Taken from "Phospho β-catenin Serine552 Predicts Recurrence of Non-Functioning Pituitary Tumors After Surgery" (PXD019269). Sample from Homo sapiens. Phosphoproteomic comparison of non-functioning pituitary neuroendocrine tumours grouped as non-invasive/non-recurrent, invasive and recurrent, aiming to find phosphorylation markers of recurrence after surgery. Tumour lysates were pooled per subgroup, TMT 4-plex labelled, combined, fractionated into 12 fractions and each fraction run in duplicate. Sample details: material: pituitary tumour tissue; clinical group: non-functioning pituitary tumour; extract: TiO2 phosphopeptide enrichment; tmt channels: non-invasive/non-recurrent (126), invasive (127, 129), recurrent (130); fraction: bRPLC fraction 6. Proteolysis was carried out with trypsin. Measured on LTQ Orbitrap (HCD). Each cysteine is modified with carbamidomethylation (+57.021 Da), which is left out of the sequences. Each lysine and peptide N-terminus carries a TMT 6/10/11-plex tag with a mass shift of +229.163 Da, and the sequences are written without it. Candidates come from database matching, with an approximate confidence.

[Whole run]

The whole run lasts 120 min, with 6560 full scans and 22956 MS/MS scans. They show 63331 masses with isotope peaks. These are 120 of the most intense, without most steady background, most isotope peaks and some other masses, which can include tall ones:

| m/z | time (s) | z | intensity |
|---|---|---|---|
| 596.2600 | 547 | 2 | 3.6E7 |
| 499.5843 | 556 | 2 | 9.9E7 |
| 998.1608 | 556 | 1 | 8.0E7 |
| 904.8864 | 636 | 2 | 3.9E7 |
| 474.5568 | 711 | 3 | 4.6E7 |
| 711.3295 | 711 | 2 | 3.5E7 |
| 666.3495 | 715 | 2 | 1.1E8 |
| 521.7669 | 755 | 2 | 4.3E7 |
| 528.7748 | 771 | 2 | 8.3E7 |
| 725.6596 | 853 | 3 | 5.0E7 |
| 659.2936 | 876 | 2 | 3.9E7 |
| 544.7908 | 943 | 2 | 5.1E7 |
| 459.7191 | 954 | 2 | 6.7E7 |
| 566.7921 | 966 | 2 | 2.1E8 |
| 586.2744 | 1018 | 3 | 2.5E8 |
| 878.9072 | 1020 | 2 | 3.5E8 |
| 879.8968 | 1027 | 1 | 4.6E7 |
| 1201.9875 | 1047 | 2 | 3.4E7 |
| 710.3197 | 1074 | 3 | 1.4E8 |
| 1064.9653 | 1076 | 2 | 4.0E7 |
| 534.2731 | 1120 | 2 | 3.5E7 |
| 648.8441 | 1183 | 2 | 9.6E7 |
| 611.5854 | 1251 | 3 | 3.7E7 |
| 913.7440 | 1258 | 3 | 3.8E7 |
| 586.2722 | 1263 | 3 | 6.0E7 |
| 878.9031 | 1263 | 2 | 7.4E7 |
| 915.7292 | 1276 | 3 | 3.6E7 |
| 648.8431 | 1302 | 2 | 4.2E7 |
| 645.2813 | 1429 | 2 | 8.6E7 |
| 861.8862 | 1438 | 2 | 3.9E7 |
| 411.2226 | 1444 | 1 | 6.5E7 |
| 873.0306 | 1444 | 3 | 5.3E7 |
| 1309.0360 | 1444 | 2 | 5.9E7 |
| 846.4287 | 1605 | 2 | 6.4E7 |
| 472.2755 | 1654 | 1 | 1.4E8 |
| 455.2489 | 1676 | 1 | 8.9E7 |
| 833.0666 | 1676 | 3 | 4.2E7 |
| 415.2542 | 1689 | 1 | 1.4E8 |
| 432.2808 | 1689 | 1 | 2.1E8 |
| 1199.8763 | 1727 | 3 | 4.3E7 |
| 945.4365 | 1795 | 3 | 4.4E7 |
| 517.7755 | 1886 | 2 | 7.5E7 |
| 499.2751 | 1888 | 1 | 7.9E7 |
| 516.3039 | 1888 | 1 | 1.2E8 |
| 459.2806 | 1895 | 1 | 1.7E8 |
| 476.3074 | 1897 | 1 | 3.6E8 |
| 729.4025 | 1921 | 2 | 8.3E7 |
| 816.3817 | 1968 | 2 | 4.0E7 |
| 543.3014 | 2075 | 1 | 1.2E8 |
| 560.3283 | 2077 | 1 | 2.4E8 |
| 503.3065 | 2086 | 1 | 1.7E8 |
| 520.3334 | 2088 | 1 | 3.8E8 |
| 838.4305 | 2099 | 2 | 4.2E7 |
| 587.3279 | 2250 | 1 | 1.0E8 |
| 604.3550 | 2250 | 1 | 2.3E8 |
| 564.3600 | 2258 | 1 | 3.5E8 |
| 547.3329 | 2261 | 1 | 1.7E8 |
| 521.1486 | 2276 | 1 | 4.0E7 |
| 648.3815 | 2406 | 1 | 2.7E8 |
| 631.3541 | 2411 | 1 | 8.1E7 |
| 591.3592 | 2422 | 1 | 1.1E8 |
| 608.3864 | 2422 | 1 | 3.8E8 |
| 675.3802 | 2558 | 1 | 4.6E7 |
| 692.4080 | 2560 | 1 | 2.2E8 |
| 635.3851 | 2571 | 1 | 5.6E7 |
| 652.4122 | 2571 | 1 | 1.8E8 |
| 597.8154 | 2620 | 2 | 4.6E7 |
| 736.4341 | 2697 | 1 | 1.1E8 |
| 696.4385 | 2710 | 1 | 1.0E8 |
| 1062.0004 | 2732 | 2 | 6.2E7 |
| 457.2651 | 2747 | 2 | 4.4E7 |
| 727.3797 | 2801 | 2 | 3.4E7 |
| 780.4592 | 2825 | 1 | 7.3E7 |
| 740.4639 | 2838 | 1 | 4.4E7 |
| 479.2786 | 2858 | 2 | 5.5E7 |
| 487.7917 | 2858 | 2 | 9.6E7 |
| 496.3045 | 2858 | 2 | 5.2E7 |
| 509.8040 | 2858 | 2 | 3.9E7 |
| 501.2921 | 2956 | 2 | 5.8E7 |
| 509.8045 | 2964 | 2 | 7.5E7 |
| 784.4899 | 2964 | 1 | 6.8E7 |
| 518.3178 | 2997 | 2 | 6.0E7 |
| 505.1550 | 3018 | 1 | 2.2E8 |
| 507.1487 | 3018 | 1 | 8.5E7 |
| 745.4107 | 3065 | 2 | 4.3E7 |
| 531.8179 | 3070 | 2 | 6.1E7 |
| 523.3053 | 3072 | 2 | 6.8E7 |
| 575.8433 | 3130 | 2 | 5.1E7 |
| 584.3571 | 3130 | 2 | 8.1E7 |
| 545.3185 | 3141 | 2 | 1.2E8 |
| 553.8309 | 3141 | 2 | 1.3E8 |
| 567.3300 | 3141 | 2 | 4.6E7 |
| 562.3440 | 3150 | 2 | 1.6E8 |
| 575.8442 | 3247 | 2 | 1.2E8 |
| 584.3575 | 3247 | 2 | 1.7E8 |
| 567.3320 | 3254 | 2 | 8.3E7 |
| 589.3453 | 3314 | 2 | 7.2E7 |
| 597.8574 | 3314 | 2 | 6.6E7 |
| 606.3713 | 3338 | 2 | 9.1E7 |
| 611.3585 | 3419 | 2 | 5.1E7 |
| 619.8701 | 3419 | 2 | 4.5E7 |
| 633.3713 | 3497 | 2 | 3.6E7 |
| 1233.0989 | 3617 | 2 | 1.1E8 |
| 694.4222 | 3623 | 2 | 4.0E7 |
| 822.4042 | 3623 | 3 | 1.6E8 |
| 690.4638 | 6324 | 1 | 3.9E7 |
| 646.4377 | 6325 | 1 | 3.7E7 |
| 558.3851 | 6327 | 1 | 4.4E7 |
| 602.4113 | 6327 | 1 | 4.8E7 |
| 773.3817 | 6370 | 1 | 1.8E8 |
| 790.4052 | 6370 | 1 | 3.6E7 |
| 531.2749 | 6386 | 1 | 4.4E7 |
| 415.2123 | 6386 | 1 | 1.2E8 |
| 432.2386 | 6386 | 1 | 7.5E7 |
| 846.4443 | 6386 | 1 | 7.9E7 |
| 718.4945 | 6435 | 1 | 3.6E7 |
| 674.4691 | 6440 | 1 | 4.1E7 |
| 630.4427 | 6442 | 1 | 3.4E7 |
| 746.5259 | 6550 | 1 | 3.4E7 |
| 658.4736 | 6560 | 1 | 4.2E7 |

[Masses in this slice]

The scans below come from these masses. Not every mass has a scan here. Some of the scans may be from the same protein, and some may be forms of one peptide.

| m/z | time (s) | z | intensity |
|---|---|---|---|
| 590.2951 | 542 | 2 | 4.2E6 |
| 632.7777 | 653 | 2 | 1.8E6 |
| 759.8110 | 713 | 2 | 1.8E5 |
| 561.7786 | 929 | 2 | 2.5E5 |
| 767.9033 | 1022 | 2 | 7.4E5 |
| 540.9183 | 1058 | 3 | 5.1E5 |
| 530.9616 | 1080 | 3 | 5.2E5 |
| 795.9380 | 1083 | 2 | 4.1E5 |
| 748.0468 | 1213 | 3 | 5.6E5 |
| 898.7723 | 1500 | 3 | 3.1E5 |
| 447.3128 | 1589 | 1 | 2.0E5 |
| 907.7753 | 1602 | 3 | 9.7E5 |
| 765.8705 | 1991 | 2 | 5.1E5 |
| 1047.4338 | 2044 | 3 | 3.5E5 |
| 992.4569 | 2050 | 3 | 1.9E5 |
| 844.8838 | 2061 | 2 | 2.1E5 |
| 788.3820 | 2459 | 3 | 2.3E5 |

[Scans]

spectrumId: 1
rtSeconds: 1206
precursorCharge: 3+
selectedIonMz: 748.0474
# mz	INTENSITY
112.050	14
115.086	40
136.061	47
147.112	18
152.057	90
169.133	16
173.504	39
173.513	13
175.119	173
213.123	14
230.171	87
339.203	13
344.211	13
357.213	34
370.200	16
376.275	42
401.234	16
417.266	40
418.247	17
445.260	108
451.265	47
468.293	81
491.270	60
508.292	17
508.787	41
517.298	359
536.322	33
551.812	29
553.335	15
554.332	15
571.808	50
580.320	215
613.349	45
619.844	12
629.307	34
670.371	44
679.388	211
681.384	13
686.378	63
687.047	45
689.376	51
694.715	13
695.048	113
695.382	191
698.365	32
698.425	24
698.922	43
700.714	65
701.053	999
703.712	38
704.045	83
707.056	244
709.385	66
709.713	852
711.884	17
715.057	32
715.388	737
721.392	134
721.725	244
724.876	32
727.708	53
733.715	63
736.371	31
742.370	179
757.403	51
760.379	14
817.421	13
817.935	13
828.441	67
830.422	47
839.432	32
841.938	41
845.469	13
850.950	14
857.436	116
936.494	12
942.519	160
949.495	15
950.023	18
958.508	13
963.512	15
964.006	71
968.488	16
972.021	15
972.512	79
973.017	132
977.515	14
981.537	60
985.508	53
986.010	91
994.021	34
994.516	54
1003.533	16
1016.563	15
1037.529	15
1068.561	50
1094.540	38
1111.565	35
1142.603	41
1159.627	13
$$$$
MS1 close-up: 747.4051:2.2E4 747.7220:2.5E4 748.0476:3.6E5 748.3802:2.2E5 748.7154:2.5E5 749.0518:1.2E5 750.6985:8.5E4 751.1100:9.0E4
Leading candidate: GGTPAGSARGS[Phospho]PTRPNPPVR at M+1
Posterior probability: 0.90
Source protein: Dihydropyrimidinase-related protein 3 (DPYSL3, Q14195)
Assignments:
| m/z | ion |
|---|---|
| 175.12 | y1 |
| 230.17 | tag ion |
| 344.21 | b2 |
| 417.27 | a3 |
| 418.25 | y7++ |
| 445.26 | b3 |
| 451.27 | y4-NH3 |
| 468.29 | y4 |
| 508.29 | y9-H2O++ |
| 508.79 | y9-NH3++ |
| 517.30 | y9++ |
| 551.81 | y10-H3PO4++ |
| 580.32 | y11-H3PO4++ |
| 613.35 | b5 |
| 629.31 | y11++ |
| 670.37 | b6 |
| 679.39 | y6 |
| 715.06 | p-H3PO4+++ |
| 715.39 | p-H3PO4+++ isotope |
| 757.40 | b7 |
| 828.44 | b8 |
| 1016.56 | y9-NH3 |
| 1159.63 | y11-H3PO4 |

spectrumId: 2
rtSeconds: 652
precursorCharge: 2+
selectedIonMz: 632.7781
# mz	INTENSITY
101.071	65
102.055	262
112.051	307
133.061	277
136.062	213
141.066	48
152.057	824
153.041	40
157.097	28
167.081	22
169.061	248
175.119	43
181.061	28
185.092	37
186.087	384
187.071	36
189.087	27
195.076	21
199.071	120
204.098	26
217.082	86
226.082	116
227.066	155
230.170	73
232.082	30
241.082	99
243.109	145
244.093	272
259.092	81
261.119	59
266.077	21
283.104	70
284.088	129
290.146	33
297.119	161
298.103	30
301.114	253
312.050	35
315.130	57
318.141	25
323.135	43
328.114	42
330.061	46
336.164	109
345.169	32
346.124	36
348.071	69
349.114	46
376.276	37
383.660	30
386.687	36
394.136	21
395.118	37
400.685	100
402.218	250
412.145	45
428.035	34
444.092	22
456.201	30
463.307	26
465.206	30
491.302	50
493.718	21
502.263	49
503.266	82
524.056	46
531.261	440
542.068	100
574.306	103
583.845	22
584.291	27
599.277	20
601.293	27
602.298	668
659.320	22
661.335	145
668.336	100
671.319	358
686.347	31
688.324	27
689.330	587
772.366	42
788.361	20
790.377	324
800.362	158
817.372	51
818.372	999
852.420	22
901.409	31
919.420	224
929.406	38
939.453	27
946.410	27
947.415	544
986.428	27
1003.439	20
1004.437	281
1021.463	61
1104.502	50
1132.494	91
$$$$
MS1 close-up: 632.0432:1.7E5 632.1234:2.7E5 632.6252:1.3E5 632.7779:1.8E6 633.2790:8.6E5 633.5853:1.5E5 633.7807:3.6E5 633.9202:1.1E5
Leading candidate: GDEASEEGQN
Posterior probability: 0.99
Source protein: Alpha-adducin (ADD1, P35611)
Assignments:
| m/z | ion |
|---|---|
| 101.07 | Q immonium |
| 102.06 | E immonium |
| 133.06 | y1 |
| 169.06 | int. EG-H2O |
| 186.09 | int. GQ |
| 187.07 | int. EG |
| 189.09 | int. SE-CO |
| 199.07 | int. SE-H2O |
| 217.08 | int. SE |
| 230.17 | tag ion |
| 241.08 | int. EE-H2O |
| 243.11 | y2-H2O |
| 244.09 | y2-NH3 |
| 259.09 | int. EE |
| 261.12 | y2 |
| 297.12 | int. EGQ-H2O |
| 301.11 | y3-NH3 |
| 315.13 | int. EGQ |
| 318.14 | y3 |
| 328.11 | int. SEE-H2O |
| 346.12 | int. SEE |
| 402.22 | b2 |
| 503.27 | a3 |
| 531.26 | b3 |
| 574.31 | a4 |
| 584.29 | b4-H2O |
| 602.30 | b4 |
| 661.34 | a5 |
| 671.32 | b5-H2O |
| 689.33 | b5 |
| 790.38 | a6 |
| 800.36 | b6-H2O |
| 818.37 | b6 |
| 919.42 | a7 |
| 929.41 | b7-H2O |
| 947.42 | b7 |
| 986.43 | b8-H2O |
| 1004.44 | b8 |
| 1104.50 | a9 |
| 1132.49 | b9 |

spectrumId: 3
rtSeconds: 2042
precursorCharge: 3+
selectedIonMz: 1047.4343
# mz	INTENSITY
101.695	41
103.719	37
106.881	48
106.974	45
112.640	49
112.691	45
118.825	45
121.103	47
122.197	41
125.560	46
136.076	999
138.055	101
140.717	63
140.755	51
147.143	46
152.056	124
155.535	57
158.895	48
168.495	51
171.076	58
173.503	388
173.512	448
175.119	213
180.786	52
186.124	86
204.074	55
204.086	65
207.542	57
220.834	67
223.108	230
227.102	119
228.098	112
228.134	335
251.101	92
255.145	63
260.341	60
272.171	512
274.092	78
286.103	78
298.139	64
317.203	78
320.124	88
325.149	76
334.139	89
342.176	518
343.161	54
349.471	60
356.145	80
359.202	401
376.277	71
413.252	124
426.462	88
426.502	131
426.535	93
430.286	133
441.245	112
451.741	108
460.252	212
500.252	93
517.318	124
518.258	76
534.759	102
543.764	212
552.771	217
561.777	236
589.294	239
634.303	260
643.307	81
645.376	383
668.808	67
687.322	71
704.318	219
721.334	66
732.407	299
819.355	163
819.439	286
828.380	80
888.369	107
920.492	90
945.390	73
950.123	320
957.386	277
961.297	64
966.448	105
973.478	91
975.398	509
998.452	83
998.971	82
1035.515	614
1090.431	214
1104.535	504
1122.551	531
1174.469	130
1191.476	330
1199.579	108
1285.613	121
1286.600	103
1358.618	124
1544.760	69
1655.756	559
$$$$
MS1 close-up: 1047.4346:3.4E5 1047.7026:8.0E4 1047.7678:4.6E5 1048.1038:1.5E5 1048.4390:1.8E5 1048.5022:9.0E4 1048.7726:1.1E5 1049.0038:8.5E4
Leading candidate: SISQSSTDSYSSAASYTDSS[Phospho]DDETSPR
Posterior probability: 0.90
Competing matches: SISQSSTDSYSSAASYTDS[Phospho]SDDETSPR, 0.05
Source protein: Adenosylhomocysteinase 3 (AHCYL2, Q96HN2)
Assignments for the first candidate:
| m/z | ion |
|---|---|
| 136.08 | Y immonium |
| 175.12 | y1 |
| 223.11 | int. SY-CO |
| 251.10 | int. SY |
| 255.15 | y2-NH3 |
| 272.17 | y2 |
| 317.20 | b1 |
| 342.18 | y3-NH3 |
| 359.20 | y3 |
| 430.29 | b2 |
| 460.25 | y4 |
| 517.32 | b3 |
| 589.29 | y5 |
| 645.38 | b4 |
| 704.32 | y6 |
| 732.41 | b5 |
| 819.44 | b6 |
| 888.37 | y8-H3PO4 |
| 920.49 | b7 |
| 975.40 | y9-H3PO4 |
| 1035.52 | b8 |
| 1090.43 | y10-H3PO4 |
| 1104.54 | b9-H2O |
| 1122.55 | b9 |
| 1191.48 | y11-H3PO4 |
| 1285.61 | b10 |

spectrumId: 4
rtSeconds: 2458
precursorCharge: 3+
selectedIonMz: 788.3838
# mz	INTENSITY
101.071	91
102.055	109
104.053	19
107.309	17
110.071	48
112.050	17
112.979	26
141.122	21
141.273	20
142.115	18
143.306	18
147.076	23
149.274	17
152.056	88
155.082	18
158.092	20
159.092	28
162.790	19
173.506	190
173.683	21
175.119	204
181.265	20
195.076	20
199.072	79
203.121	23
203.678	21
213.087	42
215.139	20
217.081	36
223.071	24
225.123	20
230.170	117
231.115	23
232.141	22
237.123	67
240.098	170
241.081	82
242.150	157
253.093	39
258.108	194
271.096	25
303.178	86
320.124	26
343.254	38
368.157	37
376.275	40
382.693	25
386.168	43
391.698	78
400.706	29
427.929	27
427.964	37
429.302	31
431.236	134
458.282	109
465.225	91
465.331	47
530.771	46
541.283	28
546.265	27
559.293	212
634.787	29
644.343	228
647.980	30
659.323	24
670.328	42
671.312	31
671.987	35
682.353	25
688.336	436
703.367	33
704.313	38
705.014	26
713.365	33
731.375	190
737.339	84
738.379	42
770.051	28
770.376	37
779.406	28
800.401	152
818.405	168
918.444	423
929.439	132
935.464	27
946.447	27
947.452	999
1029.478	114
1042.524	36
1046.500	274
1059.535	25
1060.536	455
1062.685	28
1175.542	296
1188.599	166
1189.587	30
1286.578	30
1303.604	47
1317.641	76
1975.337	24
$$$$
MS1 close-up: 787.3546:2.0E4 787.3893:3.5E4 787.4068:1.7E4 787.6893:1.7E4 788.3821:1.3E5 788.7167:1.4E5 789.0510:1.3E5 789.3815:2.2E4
Leading candidate: LDGESSELQEQMVEQQQR
Posterior probability: 0.99
Source protein: Myosin-14 (MYH14, Q7Z406)
Assignments:
| m/z | ion |
|---|---|
| 101.07 | Q immonium |
| 102.06 | E immonium |
| 104.05 | M immonium |
| 158.09 | y1-NH3 |
| 175.12 | y1 |
| 199.07 | int. ES-H2O |
| 203.12 | int. MV-CO |
| 217.08 | int. ES |
| 230.17 | tag ion |
| 231.12 | int. MV |
| 240.10 | int. QE-H2O |
| 242.15 | int. LQ |
| 258.11 | int. QE |
| 303.18 | y2 |
| 343.25 | b1 |
| 368.16 | int. QEQ-H2O |
| 386.17 | int. QEQ |
| 431.24 | y3 |
| 458.28 | b2 |
| 541.28 | y4-H2O |
| 559.29 | y4 |
| 644.34 | b4 |
| 670.33 | y5-H2O |
| 671.31 | y5-NH3 |
| 688.34 | y5 |
| 713.37 | b5-H2O |
| 731.38 | b5 |
| 770.38 | y6-NH3 |
| 800.40 | b6-H2O |
| 818.41 | b6 |
| 918.44 | y7 |
| 929.44 | b7-H2O |
| 947.45 | b7 |
| 1029.48 | y8-NH3 |
| 1042.52 | b8-H2O |
| 1046.50 | y8 |
| 1060.54 | b8 |
| 1175.54 | y9 |
| 1188.60 | b9 |
| 1286.58 | y10-NH3 |
| 1303.60 | y10 |
| 1317.64 | b10 |

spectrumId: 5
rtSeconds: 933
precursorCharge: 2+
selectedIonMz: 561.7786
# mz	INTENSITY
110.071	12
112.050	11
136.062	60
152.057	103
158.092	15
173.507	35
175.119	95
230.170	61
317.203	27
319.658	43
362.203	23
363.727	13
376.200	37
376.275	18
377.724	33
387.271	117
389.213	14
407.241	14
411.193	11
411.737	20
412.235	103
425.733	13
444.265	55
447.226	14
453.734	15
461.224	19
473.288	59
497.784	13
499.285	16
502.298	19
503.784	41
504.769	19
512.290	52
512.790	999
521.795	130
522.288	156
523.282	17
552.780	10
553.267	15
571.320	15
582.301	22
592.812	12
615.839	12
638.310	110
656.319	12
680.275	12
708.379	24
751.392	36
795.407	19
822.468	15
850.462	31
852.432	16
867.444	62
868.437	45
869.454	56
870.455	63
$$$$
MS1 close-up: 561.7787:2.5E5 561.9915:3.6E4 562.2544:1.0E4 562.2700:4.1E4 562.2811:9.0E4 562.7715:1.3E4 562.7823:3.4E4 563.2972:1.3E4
Leading candidate: SHS[Phospho]DLVR
Posterior probability: 0.98
Source protein: G protein-regulated inducer of neurite outgrowth 2 (GPRIN2, O60269) (or a close relative)
Assignments:
| m/z | ion |
|---|---|
| 110.07 | H immonium |
| 158.09 | y1-NH3 |
| 175.12 | y1 |
| 230.17 | tag ion |
| 317.20 | b1 |
| 319.66 | b4-H3PO4++ |
| 376.20 | b5-H3PO4++ |
| 387.27 | y3 |
| 425.73 | b6-H3PO4++ |
| 502.30 | y4 |
| 512.79 | p-H3PO4++ |
| 523.28 | b3-H3PO4 |
| 552.78 | p-H2O++ |
| 553.27 | p-NH3++ |
| 571.32 | y5-H3PO4 |
| 638.31 | b4-H3PO4 |
| 708.38 | y6-H3PO4 |
| 751.39 | b5-H3PO4 |
| 850.46 | b6-H3PO4 |

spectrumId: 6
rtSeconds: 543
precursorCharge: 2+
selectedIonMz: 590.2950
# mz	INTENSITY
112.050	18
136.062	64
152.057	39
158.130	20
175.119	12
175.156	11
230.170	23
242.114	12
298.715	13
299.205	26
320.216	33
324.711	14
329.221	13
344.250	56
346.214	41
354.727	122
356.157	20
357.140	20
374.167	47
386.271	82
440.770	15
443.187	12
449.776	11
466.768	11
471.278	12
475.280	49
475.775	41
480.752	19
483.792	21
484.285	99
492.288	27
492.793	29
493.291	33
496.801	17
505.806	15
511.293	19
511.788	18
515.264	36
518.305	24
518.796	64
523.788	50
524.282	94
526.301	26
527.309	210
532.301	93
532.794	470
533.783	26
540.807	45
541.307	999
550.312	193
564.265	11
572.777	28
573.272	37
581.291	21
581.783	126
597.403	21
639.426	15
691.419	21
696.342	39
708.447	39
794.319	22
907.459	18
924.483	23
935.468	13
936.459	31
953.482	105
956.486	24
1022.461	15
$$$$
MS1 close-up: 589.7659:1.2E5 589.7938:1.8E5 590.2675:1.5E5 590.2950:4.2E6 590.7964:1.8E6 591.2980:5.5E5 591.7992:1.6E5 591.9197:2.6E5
Leading candidate: RPRS[Phospho]PGSN
Posterior probability: 0.99
Source protein: General transcription factor II-I (GTF2I, P78347)
Assignments:
| m/z | ion |
|---|---|
| 230.17 | tag ion |
| 242.11 | int. PGS |
| 354.73 | b4-H3PO4++ |
| 356.16 | y4-H2O |
| 357.14 | y4-NH3 |
| 374.17 | y4 |
| 386.27 | b1 |
| 443.19 | y5-H3PO4 |
| 475.28 | b7-H3PO4++ |
| 480.75 | b6++ |
| 515.26 | b7-H2O++ |
| 541.31 | p-H3PO4++ |
| 581.29 | p-H2O++ |
| 581.78 | p-NH3++ |
| 639.43 | b3 |
| 696.34 | y7-H3PO4 |
| 708.45 | b4-H3PO4 |
| 794.32 | y7 |

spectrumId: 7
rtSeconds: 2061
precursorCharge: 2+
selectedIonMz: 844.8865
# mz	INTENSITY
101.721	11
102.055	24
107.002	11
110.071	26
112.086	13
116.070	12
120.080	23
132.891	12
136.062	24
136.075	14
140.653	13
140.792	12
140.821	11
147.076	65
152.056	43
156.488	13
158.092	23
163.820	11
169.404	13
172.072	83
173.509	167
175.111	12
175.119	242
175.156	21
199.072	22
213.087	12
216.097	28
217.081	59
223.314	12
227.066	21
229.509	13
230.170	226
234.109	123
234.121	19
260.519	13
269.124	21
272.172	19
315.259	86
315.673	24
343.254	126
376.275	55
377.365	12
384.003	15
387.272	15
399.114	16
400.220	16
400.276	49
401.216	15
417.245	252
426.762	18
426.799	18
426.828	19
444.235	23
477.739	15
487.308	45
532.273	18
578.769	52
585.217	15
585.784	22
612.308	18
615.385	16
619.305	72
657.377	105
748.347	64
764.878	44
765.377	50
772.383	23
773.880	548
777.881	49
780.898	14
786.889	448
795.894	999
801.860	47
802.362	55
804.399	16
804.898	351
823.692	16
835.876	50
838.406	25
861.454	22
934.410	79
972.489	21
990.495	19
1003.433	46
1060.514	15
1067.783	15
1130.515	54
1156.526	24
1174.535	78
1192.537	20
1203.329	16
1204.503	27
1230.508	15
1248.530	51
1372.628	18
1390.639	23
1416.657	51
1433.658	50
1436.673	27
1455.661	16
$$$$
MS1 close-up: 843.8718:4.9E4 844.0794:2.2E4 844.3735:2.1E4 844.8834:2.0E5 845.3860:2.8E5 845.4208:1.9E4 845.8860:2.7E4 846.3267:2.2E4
Leading candidate: LGSTS[Phospho]GEESDLER
Posterior probability: 0.80
Competing matches: LGST[Phospho]SGEESDLER, 0.10
Source protein: HIRA-interacting protein 3 (HIRIP3, Q9BW71)
Assignments for the first candidate:
| m/z | ion |
|---|---|
| 102.06 | E immonium |
| 112.09 | R-NH3 immonium |
| 158.09 | y1-NH3 |
| 175.12 | y1 |
| 199.07 | int. ES-H2O |
| 217.08 | int. ES |
| 230.17 | tag ion |
| 315.26 | a1 |
| 343.25 | b1 |
| 400.22 | y3-NH3 |
| 400.28 | b2 |
| 417.25 | y3 |
| 487.31 | b3 |
| 532.27 | y4 |
| 619.31 | y5 |
| 657.38 | b5-H3PO4 |
| 748.35 | y6 |
| 795.89 | p-H3PO4++ |
| 835.88 | p-H2O++ |
| 934.41 | y8 |
| 972.49 | b8-H3PO4 |
| 1003.43 | y9-H3PO4 |
| 1174.54 | b10-H3PO4 |
| 1248.53 | y12-H3PO4 |
| 1416.66 | b12-H3PO4 |

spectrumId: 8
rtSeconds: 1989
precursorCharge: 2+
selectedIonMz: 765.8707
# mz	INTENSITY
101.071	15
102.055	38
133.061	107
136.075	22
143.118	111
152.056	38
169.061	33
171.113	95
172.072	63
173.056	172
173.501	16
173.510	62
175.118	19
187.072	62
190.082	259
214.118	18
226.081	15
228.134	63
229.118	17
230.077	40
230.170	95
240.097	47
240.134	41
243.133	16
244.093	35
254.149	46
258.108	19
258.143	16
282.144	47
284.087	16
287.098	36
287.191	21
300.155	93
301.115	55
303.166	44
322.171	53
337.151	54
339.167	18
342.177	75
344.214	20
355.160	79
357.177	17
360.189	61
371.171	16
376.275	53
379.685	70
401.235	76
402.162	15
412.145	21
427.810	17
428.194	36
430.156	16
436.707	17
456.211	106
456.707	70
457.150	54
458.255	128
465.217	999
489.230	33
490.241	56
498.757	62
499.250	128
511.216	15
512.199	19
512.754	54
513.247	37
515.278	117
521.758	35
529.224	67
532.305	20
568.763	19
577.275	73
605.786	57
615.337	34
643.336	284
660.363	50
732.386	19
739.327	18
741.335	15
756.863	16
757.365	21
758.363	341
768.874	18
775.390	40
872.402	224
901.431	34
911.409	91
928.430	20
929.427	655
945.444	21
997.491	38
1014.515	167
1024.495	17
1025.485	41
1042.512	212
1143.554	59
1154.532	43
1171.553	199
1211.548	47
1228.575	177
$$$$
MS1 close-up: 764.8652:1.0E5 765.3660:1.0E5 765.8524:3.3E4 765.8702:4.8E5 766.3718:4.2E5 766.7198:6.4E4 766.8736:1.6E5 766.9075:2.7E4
Leading candidate: GGGGGQDNGLEGLGN
Posterior probability: 0.99
Source protein: U1 small nuclear ribonucleoprotein 70 kDa (SNRNP70, P08621)
Assignments:
| m/z | ion |
|---|---|
| 101.07 | Q immonium |
| 102.06 | E immonium |
| 133.06 | y1 |
| 143.12 | int. GL-CO |
| 169.06 | int. EG-H2O |
| 171.11 | int. GL |
| 172.07 | y2-H2O |
| 173.06 | y2-NH3 |
| 187.07 | int. EG |
| 190.08 | y2 |
| 228.13 | int. GLG |
| 230.08 | int. DN |
| 230.17 | tag ion |
| 243.13 | int. LE |
| 244.09 | int. QD |
| 282.14 | int. GLE-H2O |
| 287.10 | int. DNG |
| 287.19 | b1 |
| 300.16 | int. GLE |
| 301.12 | int. GQD |
| 303.17 | y3 |
| 342.18 | y4-H2O |
| 344.21 | b2 |
| 357.18 | int. GLEG |
| 360.19 | y4 |
| 401.24 | b3 |
| 458.26 | b4 |
| 489.23 | y5 |
| 515.28 | b5 |
| 615.34 | a6 |
| 643.34 | b6 |
| 741.34 | b7-NH3 |
| 756.86 | p-H2O++ |
| 757.37 | p-H2O++ isotope |
| 758.36 | b7 |
| 872.40 | b8 |
| 901.43 | a9 |
| 911.41 | b9-H2O |
| 929.43 | b9 |
| 1014.52 | a10 |
| 1024.50 | b10-H2O |
| 1025.49 | b10-NH3 |
| 1042.51 | b10 |
| 1143.55 | a11 |
| 1154.53 | b11-NH3 |
| 1171.55 | b11 |
| 1211.55 | b12-NH3 |
| 1228.58 | b12 |

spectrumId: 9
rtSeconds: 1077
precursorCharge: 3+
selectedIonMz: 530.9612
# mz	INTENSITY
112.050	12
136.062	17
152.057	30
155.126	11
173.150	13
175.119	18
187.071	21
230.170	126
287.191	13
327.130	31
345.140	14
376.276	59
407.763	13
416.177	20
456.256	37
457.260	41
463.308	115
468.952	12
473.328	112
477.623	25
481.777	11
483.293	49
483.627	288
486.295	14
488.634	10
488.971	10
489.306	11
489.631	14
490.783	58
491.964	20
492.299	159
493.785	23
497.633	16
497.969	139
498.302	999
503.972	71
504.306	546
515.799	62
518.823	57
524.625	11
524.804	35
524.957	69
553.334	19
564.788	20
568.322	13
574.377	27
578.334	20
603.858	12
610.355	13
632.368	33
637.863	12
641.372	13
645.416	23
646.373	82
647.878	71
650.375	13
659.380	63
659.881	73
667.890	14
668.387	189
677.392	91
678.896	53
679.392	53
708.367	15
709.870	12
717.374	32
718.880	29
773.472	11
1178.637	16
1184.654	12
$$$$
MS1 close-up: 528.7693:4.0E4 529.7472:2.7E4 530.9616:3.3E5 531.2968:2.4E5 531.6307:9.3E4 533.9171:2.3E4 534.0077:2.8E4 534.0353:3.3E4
Leading candidate: GTS[Phospho]KTDSK
Posterior probability: 0.95
Source protein: Serine/arginine-rich splicing factor 10 (SRSF10, O75494)
Assignments:
| m/z | ion |
|---|---|
| 230.17 | tag ion |
| 287.19 | b1 |
| 376.28 | y1 |
| 407.76 | b4-H3PO4++ |
| 457.26 | b3-H3PO4 |
| 463.31 | y2 |
| 498.30 | p-H3PO4+++ |
| 515.80 | b6-H3PO4++ |
| 518.82 | y5++ |
| 524.96 | p-H2O+++ |
| 553.33 | y6-H3PO4++ |
| 564.79 | b6++ |
| 578.33 | y3 |
| 603.86 | y7-H3PO4++ |

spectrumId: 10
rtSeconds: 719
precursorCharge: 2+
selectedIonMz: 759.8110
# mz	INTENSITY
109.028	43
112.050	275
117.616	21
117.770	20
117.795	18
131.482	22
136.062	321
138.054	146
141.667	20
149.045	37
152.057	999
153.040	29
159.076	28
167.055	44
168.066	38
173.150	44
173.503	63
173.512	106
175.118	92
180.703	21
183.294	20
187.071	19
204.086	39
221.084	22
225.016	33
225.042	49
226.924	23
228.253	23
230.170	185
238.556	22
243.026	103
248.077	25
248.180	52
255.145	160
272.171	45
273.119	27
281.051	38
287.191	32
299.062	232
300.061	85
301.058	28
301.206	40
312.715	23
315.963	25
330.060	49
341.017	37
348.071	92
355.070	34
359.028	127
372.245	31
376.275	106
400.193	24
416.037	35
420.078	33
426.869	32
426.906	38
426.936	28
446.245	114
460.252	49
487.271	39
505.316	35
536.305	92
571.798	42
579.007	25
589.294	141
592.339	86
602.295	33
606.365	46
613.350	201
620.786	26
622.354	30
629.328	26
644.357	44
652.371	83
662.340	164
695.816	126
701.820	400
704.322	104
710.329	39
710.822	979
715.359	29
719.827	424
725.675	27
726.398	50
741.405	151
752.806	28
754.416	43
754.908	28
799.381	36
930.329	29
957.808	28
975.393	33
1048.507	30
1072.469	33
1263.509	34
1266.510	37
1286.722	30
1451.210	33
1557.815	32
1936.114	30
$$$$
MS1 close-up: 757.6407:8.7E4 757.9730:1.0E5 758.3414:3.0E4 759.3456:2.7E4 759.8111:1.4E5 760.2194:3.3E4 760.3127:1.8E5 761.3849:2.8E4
Leading candidate: TDS[Phospho]SDDETSPR
Posterior probability: 0.45
Competing matches: TDSS[Phospho]DDETSPR, 0.40
Source protein: Adenosylhomocysteinase 3 (AHCYL2, Q96HN2)
Assignments for the first candidate:
| m/z | ion |
|---|---|
| 175.12 | y1 |
| 230.17 | tag ion |
| 255.15 | y2-NH3 |
| 272.17 | y2 |
| 446.25 | b2 |
| 460.25 | y4 |
| 589.29 | y5 |
| 602.30 | b4-H3PO4 |
| 704.32 | y6 |
| 710.82 | p-H3PO4++ |
| 930.33 | b6 |
| 975.39 | y9-H3PO4 |

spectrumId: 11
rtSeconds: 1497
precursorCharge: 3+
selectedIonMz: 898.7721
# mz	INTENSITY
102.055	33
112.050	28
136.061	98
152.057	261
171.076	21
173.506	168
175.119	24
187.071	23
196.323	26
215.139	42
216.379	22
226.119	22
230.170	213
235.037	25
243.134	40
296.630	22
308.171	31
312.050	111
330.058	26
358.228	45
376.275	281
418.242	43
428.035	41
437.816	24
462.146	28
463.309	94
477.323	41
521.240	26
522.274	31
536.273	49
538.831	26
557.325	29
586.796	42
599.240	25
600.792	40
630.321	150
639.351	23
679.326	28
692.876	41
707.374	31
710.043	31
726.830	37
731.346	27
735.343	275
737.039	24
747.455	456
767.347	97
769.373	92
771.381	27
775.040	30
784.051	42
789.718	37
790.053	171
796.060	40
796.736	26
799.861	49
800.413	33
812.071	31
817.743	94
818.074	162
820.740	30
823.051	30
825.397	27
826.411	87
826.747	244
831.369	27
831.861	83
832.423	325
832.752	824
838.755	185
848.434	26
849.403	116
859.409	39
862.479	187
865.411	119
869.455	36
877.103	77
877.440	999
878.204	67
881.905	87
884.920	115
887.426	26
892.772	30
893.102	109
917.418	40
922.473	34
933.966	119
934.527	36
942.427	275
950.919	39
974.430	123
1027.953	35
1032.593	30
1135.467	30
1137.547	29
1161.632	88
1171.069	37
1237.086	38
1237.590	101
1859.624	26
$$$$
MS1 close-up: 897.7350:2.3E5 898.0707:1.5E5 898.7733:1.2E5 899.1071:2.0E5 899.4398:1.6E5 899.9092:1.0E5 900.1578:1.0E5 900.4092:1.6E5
Leading candidate: QAQQDRDEM[Oxidation]ADEVAN[Deamidated]GNLSK
Posterior probability: 0.99
Source protein: Myosin-14 (MYH14, Q7Z406)
Assignments:
| m/z | ion |
|---|---|
| 102.06 | E immonium |
| 230.17 | tag ion |
| 358.23 | b1 |
| 376.28 | y1 |
| 463.31 | y2 |
| 536.27 | b7++ |
| 557.33 | b3 |
| 600.79 | b8++ |
| 630.32 | y10-NH3++ |
| 747.46 | y5 |
| 767.35 | b11++ |
| 800.41 | b5 |
| 831.86 | b12++ |
| 862.48 | y6 |
| 877.44 | p-CH4SO+++ |
| 892.77 | p-H2O+++ |
| 893.10 | p-NH3+++ |
| 974.43 | b15++ |
| 1032.59 | y8 |
| 1161.63 | y9 |

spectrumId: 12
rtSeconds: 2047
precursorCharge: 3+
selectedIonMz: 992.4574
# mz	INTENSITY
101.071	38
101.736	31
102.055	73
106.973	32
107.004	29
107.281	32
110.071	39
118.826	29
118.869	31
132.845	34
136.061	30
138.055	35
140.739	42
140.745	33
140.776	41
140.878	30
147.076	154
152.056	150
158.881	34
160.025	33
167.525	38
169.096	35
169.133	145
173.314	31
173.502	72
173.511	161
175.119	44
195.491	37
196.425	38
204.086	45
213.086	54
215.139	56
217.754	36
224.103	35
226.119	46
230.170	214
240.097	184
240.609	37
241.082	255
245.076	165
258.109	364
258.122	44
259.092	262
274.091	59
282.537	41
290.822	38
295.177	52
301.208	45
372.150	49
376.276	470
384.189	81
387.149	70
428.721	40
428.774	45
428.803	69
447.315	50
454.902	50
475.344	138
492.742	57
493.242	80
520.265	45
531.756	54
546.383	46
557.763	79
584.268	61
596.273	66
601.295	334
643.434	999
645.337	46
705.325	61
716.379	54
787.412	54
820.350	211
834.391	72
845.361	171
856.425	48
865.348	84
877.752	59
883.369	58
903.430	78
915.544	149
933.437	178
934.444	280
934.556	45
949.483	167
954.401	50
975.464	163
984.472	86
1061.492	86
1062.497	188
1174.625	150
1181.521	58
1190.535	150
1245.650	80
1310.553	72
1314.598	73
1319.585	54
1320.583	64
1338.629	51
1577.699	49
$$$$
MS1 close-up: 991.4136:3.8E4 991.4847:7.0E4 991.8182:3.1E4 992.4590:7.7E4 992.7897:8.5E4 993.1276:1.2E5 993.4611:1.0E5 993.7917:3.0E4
Leading candidate: ACAS[Phospho]PSAQVEGS[Phospho]PVAGSDGSQPAVK
Posterior probability: 0.98
Source protein: Leucine-rich repeat and WD repeat-containing protein 1 (LRWD1, Q9UFC0)
Assignments:
| m/z | ion |
|---|---|
| 101.07 | Q immonium |
| 102.06 | E immonium |
| 230.17 | tag ion |
| 301.21 | b1 |
| 376.28 | y1 |
| 384.19 | int. PSAQ |
| 475.34 | y2 |
| 546.38 | y3 |
| 601.30 | b4-H3PO4 |
| 643.43 | y4 |
| 856.43 | b7-H3PO4 |
| 865.35 | b6-H2O |
| 883.37 | b6 |
| 915.54 | y7 |
| 954.40 | b7 |
| 984.47 | b8-H3PO4 |
| 1174.63 | y10 |
| 1181.52 | b9 |
| 1245.65 | y11 |
| 1310.55 | b10 |

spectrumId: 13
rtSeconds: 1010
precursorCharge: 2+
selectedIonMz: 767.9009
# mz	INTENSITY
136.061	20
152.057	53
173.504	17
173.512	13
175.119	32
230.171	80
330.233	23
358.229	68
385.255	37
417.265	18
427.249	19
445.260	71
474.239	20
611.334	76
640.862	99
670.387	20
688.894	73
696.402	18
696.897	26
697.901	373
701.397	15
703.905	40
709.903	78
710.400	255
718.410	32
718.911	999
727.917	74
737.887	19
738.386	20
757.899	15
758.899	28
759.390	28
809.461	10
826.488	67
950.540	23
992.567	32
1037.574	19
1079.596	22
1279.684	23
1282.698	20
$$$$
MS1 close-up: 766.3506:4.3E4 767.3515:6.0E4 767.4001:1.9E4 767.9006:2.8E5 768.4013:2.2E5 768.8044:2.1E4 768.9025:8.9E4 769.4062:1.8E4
Leading candidate: QSPS[Phospho]PSTRPIR
Posterior probability: 0.98
Source protein: Serine/arginine repetitive matrix protein 1 (SRRM1, Q8IYB3)
Assignments:
| m/z | ion |
|---|---|
| 175.12 | y1 |
| 230.17 | tag ion |
| 330.23 | a1 |
| 358.23 | b1 |
| 385.26 | y3 |
| 417.27 | a2 |
| 427.25 | b2-H2O |
| 445.26 | b2 |
| 611.33 | b4-H3PO4 |
| 718.91 | p-H3PO4++ |
| 758.90 | p-H2O++ |
| 759.39 | p-NH3++ |
| 809.46 | y7-NH3 |
| 826.49 | y7 |
| 992.57 | y9-H3PO4 |
| 1079.60 | y10-H3PO4 |

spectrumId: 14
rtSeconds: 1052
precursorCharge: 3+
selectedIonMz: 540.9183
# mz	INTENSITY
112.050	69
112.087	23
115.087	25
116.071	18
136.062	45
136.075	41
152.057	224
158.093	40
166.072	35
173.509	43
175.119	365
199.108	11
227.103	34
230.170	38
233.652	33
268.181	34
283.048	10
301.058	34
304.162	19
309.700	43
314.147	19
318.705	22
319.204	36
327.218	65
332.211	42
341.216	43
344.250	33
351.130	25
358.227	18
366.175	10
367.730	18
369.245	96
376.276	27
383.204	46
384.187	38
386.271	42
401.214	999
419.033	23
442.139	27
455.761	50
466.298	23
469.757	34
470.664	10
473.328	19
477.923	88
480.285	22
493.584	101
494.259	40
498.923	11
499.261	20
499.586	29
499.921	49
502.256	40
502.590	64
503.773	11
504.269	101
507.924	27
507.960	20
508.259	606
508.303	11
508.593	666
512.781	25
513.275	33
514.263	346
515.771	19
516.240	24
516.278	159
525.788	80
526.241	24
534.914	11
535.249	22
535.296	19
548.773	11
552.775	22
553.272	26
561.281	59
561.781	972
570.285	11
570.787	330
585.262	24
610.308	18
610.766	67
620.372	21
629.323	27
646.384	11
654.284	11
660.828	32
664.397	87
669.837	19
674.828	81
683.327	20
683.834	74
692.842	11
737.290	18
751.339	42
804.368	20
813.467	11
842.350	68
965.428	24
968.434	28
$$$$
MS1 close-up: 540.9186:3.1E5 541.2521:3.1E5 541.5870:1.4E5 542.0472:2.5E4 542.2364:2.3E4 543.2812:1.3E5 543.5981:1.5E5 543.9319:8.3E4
Leading candidate: RPPTPCS[Phospho]DPER
Posterior probability: 0.99
Source protein: HIRA-interacting protein 3 (HIRIP3, Q9BW71)
Assignments:
| m/z | ion |
|---|---|
| 112.09 | R-NH3 immonium |
| 158.09 | y1-NH3 |
| 175.12 | y1 |
| 199.11 | int. PT |
| 227.10 | int. PE |
| 230.17 | tag ion |
| 233.65 | b2-NH3++ |
| 304.16 | y2 |
| 332.21 | b4-H2O++ |
| 341.22 | b4++ |
| 383.20 | y3-H2O |
| 384.19 | y3-NH3 |
| 386.27 | b1 |
| 401.21 | y3 |
| 466.30 | b2-NH3 |
| 469.76 | b6++ |
| 470.66 | y7++ |
| 504.27 | b7-H3PO4++ |
| 508.26 | p-H3PO4+++ |
| 508.59 | p-H3PO4+++ isotope |
| 516.24 | y4 |
| 534.91 | p-H2O+++ |
| 561.78 | b8-H3PO4++ |
| 585.26 | y5-H3PO4 |
| 610.31 | b9-H3PO4++ |
| 610.77 | b8++ |
| 664.40 | b4-NH3 |
| 674.83 | b10-H3PO4++ |
| 842.35 | y7-H3PO4 |

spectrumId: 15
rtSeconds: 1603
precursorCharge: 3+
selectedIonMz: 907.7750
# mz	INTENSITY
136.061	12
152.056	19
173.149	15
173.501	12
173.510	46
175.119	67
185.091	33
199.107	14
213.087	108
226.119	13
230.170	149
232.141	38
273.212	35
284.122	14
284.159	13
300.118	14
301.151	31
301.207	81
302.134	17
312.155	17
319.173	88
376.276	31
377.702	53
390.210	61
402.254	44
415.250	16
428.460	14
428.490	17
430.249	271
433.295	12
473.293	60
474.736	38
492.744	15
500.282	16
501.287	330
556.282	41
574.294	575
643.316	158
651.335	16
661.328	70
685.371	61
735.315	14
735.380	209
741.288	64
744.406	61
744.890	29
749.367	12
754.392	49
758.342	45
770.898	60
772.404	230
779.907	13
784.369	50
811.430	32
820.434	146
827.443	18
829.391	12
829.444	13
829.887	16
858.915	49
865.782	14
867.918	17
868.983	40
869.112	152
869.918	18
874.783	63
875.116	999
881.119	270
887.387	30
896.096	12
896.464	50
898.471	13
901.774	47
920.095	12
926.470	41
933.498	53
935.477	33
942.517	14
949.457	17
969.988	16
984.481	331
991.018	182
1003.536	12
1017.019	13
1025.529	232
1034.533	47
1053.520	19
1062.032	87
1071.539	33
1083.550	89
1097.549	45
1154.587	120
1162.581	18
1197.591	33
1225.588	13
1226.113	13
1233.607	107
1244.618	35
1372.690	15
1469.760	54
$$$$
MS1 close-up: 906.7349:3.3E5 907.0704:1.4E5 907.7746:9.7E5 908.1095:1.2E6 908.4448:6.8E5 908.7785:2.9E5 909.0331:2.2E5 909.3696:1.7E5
Leading candidate: AEAPSSPDVAPAGKEDS[Phospho]PSASGR
Posterior probability: 0.95
Source protein: PHD and RING finger domain-containing protein 1 (PHRF1, Q9P1Y6)
Assignments:
| m/z | ion |
|---|---|
| 175.12 | y1 |
| 185.09 | int. PS |
| 213.09 | int. PD |
| 226.12 | int. PAG |
| 230.17 | tag ion |
| 232.14 | y2 |
| 273.21 | a1 |
| 300.12 | int. SPD |
| 301.21 | b1 |
| 312.16 | int. PDV |
| 319.17 | y3 |
| 390.21 | y4 |
| 402.25 | a2 |
| 430.25 | b2 |
| 473.29 | a3 |
| 501.29 | b3 |
| 556.28 | y6-H2O |
| 574.29 | y6 |
| 643.32 | y7-H3PO4 |
| 651.34 | y11-H3PO4++ |
| 685.37 | b5 |
| 735.38 | y13-H3PO4++ |
| 741.29 | y7 |
| 744.41 | a6 |
| 754.39 | b6-H2O |
| 758.34 | y8-H3PO4 |
| 770.90 | y14-H3PO4++ |
| 772.40 | b6 |
| 784.37 | y13++ |
| 820.43 | y15-H3PO4++ |
| 827.44 | int. PAGKED |
| 868.98 | b14++ |
| 875.12 | p-H3PO4+++ |
| 887.39 | y9-H3PO4 |
| 901.77 | p-H2O+++ |
| 926.47 | y17-H3PO4++ |
| 933.50 | b15++ |
| 969.99 | y18-H3PO4++ |
| 984.48 | b8 |
| 991.02 | b16++ |
| 1025.53 | b17-H3PO4++ |
| 1062.03 | y20-H3PO4++ |
| 1083.55 | b9 |
| 1097.55 | y21-H3PO4++ |
| 1154.59 | b10 |
| 1372.69 | y12-H3PO4 |
| 1469.76 | y13-H3PO4 |

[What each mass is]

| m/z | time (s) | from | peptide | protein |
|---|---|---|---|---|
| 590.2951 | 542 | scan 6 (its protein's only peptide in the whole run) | RPRS[Phospho]PGSN | GTF2I (rests on one peptide) |
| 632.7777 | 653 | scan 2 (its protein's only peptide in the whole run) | GDEASEEGQN | ADD1 (rests on one peptide) |
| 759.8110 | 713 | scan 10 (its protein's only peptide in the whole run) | TDS[Phospho]SDDETSPR (site uncertain) | AHCYL2 (rests on one peptide) |
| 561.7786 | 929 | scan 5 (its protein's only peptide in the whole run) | SHS[Phospho]DLVR | GPRIN2 (or a close relative) (rests on one peptide) |
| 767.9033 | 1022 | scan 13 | QSPS[Phospho]PSTRPIR | SRRM1 |
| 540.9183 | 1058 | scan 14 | RPPTPCS[Phospho]DPER | HIRIP3 |
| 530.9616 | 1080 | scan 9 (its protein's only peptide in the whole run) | GTS[Phospho]KTDSK | SRSF10 (rests on one peptide) |
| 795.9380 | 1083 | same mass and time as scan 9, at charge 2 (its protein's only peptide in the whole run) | GTS[Phospho]KTDSK | SRSF10 (rests on one peptide) |
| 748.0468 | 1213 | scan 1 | GGTPAGSARGS[Phospho]PTRPNPPVR at M+1 | DPYSL3 |
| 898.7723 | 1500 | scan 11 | QAQQDRDEM[Oxidation]ADEVAN[Deamidated]GNLSK | MYH14 |
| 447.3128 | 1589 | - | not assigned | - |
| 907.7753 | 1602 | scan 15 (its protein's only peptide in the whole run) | AEAPSSPDVAPAGKEDS[Phospho]PSASGR | PHRF1 (rests on one peptide) |
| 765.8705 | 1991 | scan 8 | GGGGGQDNGLEGLGN | SNRNP70 |
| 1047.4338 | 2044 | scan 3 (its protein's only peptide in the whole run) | SISQSSTDSYSSAASYTDSS[Phospho]DDETSPR (site uncertain) | AHCYL2 (rests on one peptide) |
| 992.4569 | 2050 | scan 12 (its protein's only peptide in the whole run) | ACAS[Phospho]PSAQVEGS[Phospho]PVAGSDGSQPAVK | LRWD1 (rests on one peptide) |
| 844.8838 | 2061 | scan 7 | LGSTS[Phospho]GEESDLER (site uncertain) | HIRIP3 |
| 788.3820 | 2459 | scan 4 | LDGESSELQEQMVEQQQR | MYH14 |

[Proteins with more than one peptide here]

- Scans 3 and 10: 2 peptides of Adenosylhomocysteinase 3 (AHCYL2, Q96HN2). These scans cover residues 147-173 of its 611 residues.
- Scans 4 and 11: 2 peptides of Myosin-14 (MYH14, Q7Z406). These scans cover residues 1077-1094 and 1722-1741 of its 1995 residues.
- Scans 7 and 14: 2 peptides of HIRA-interacting protein 3 (HIRIP3, Q9BW71). These scans cover residues 81-91 and 355-367 of its 556 residues.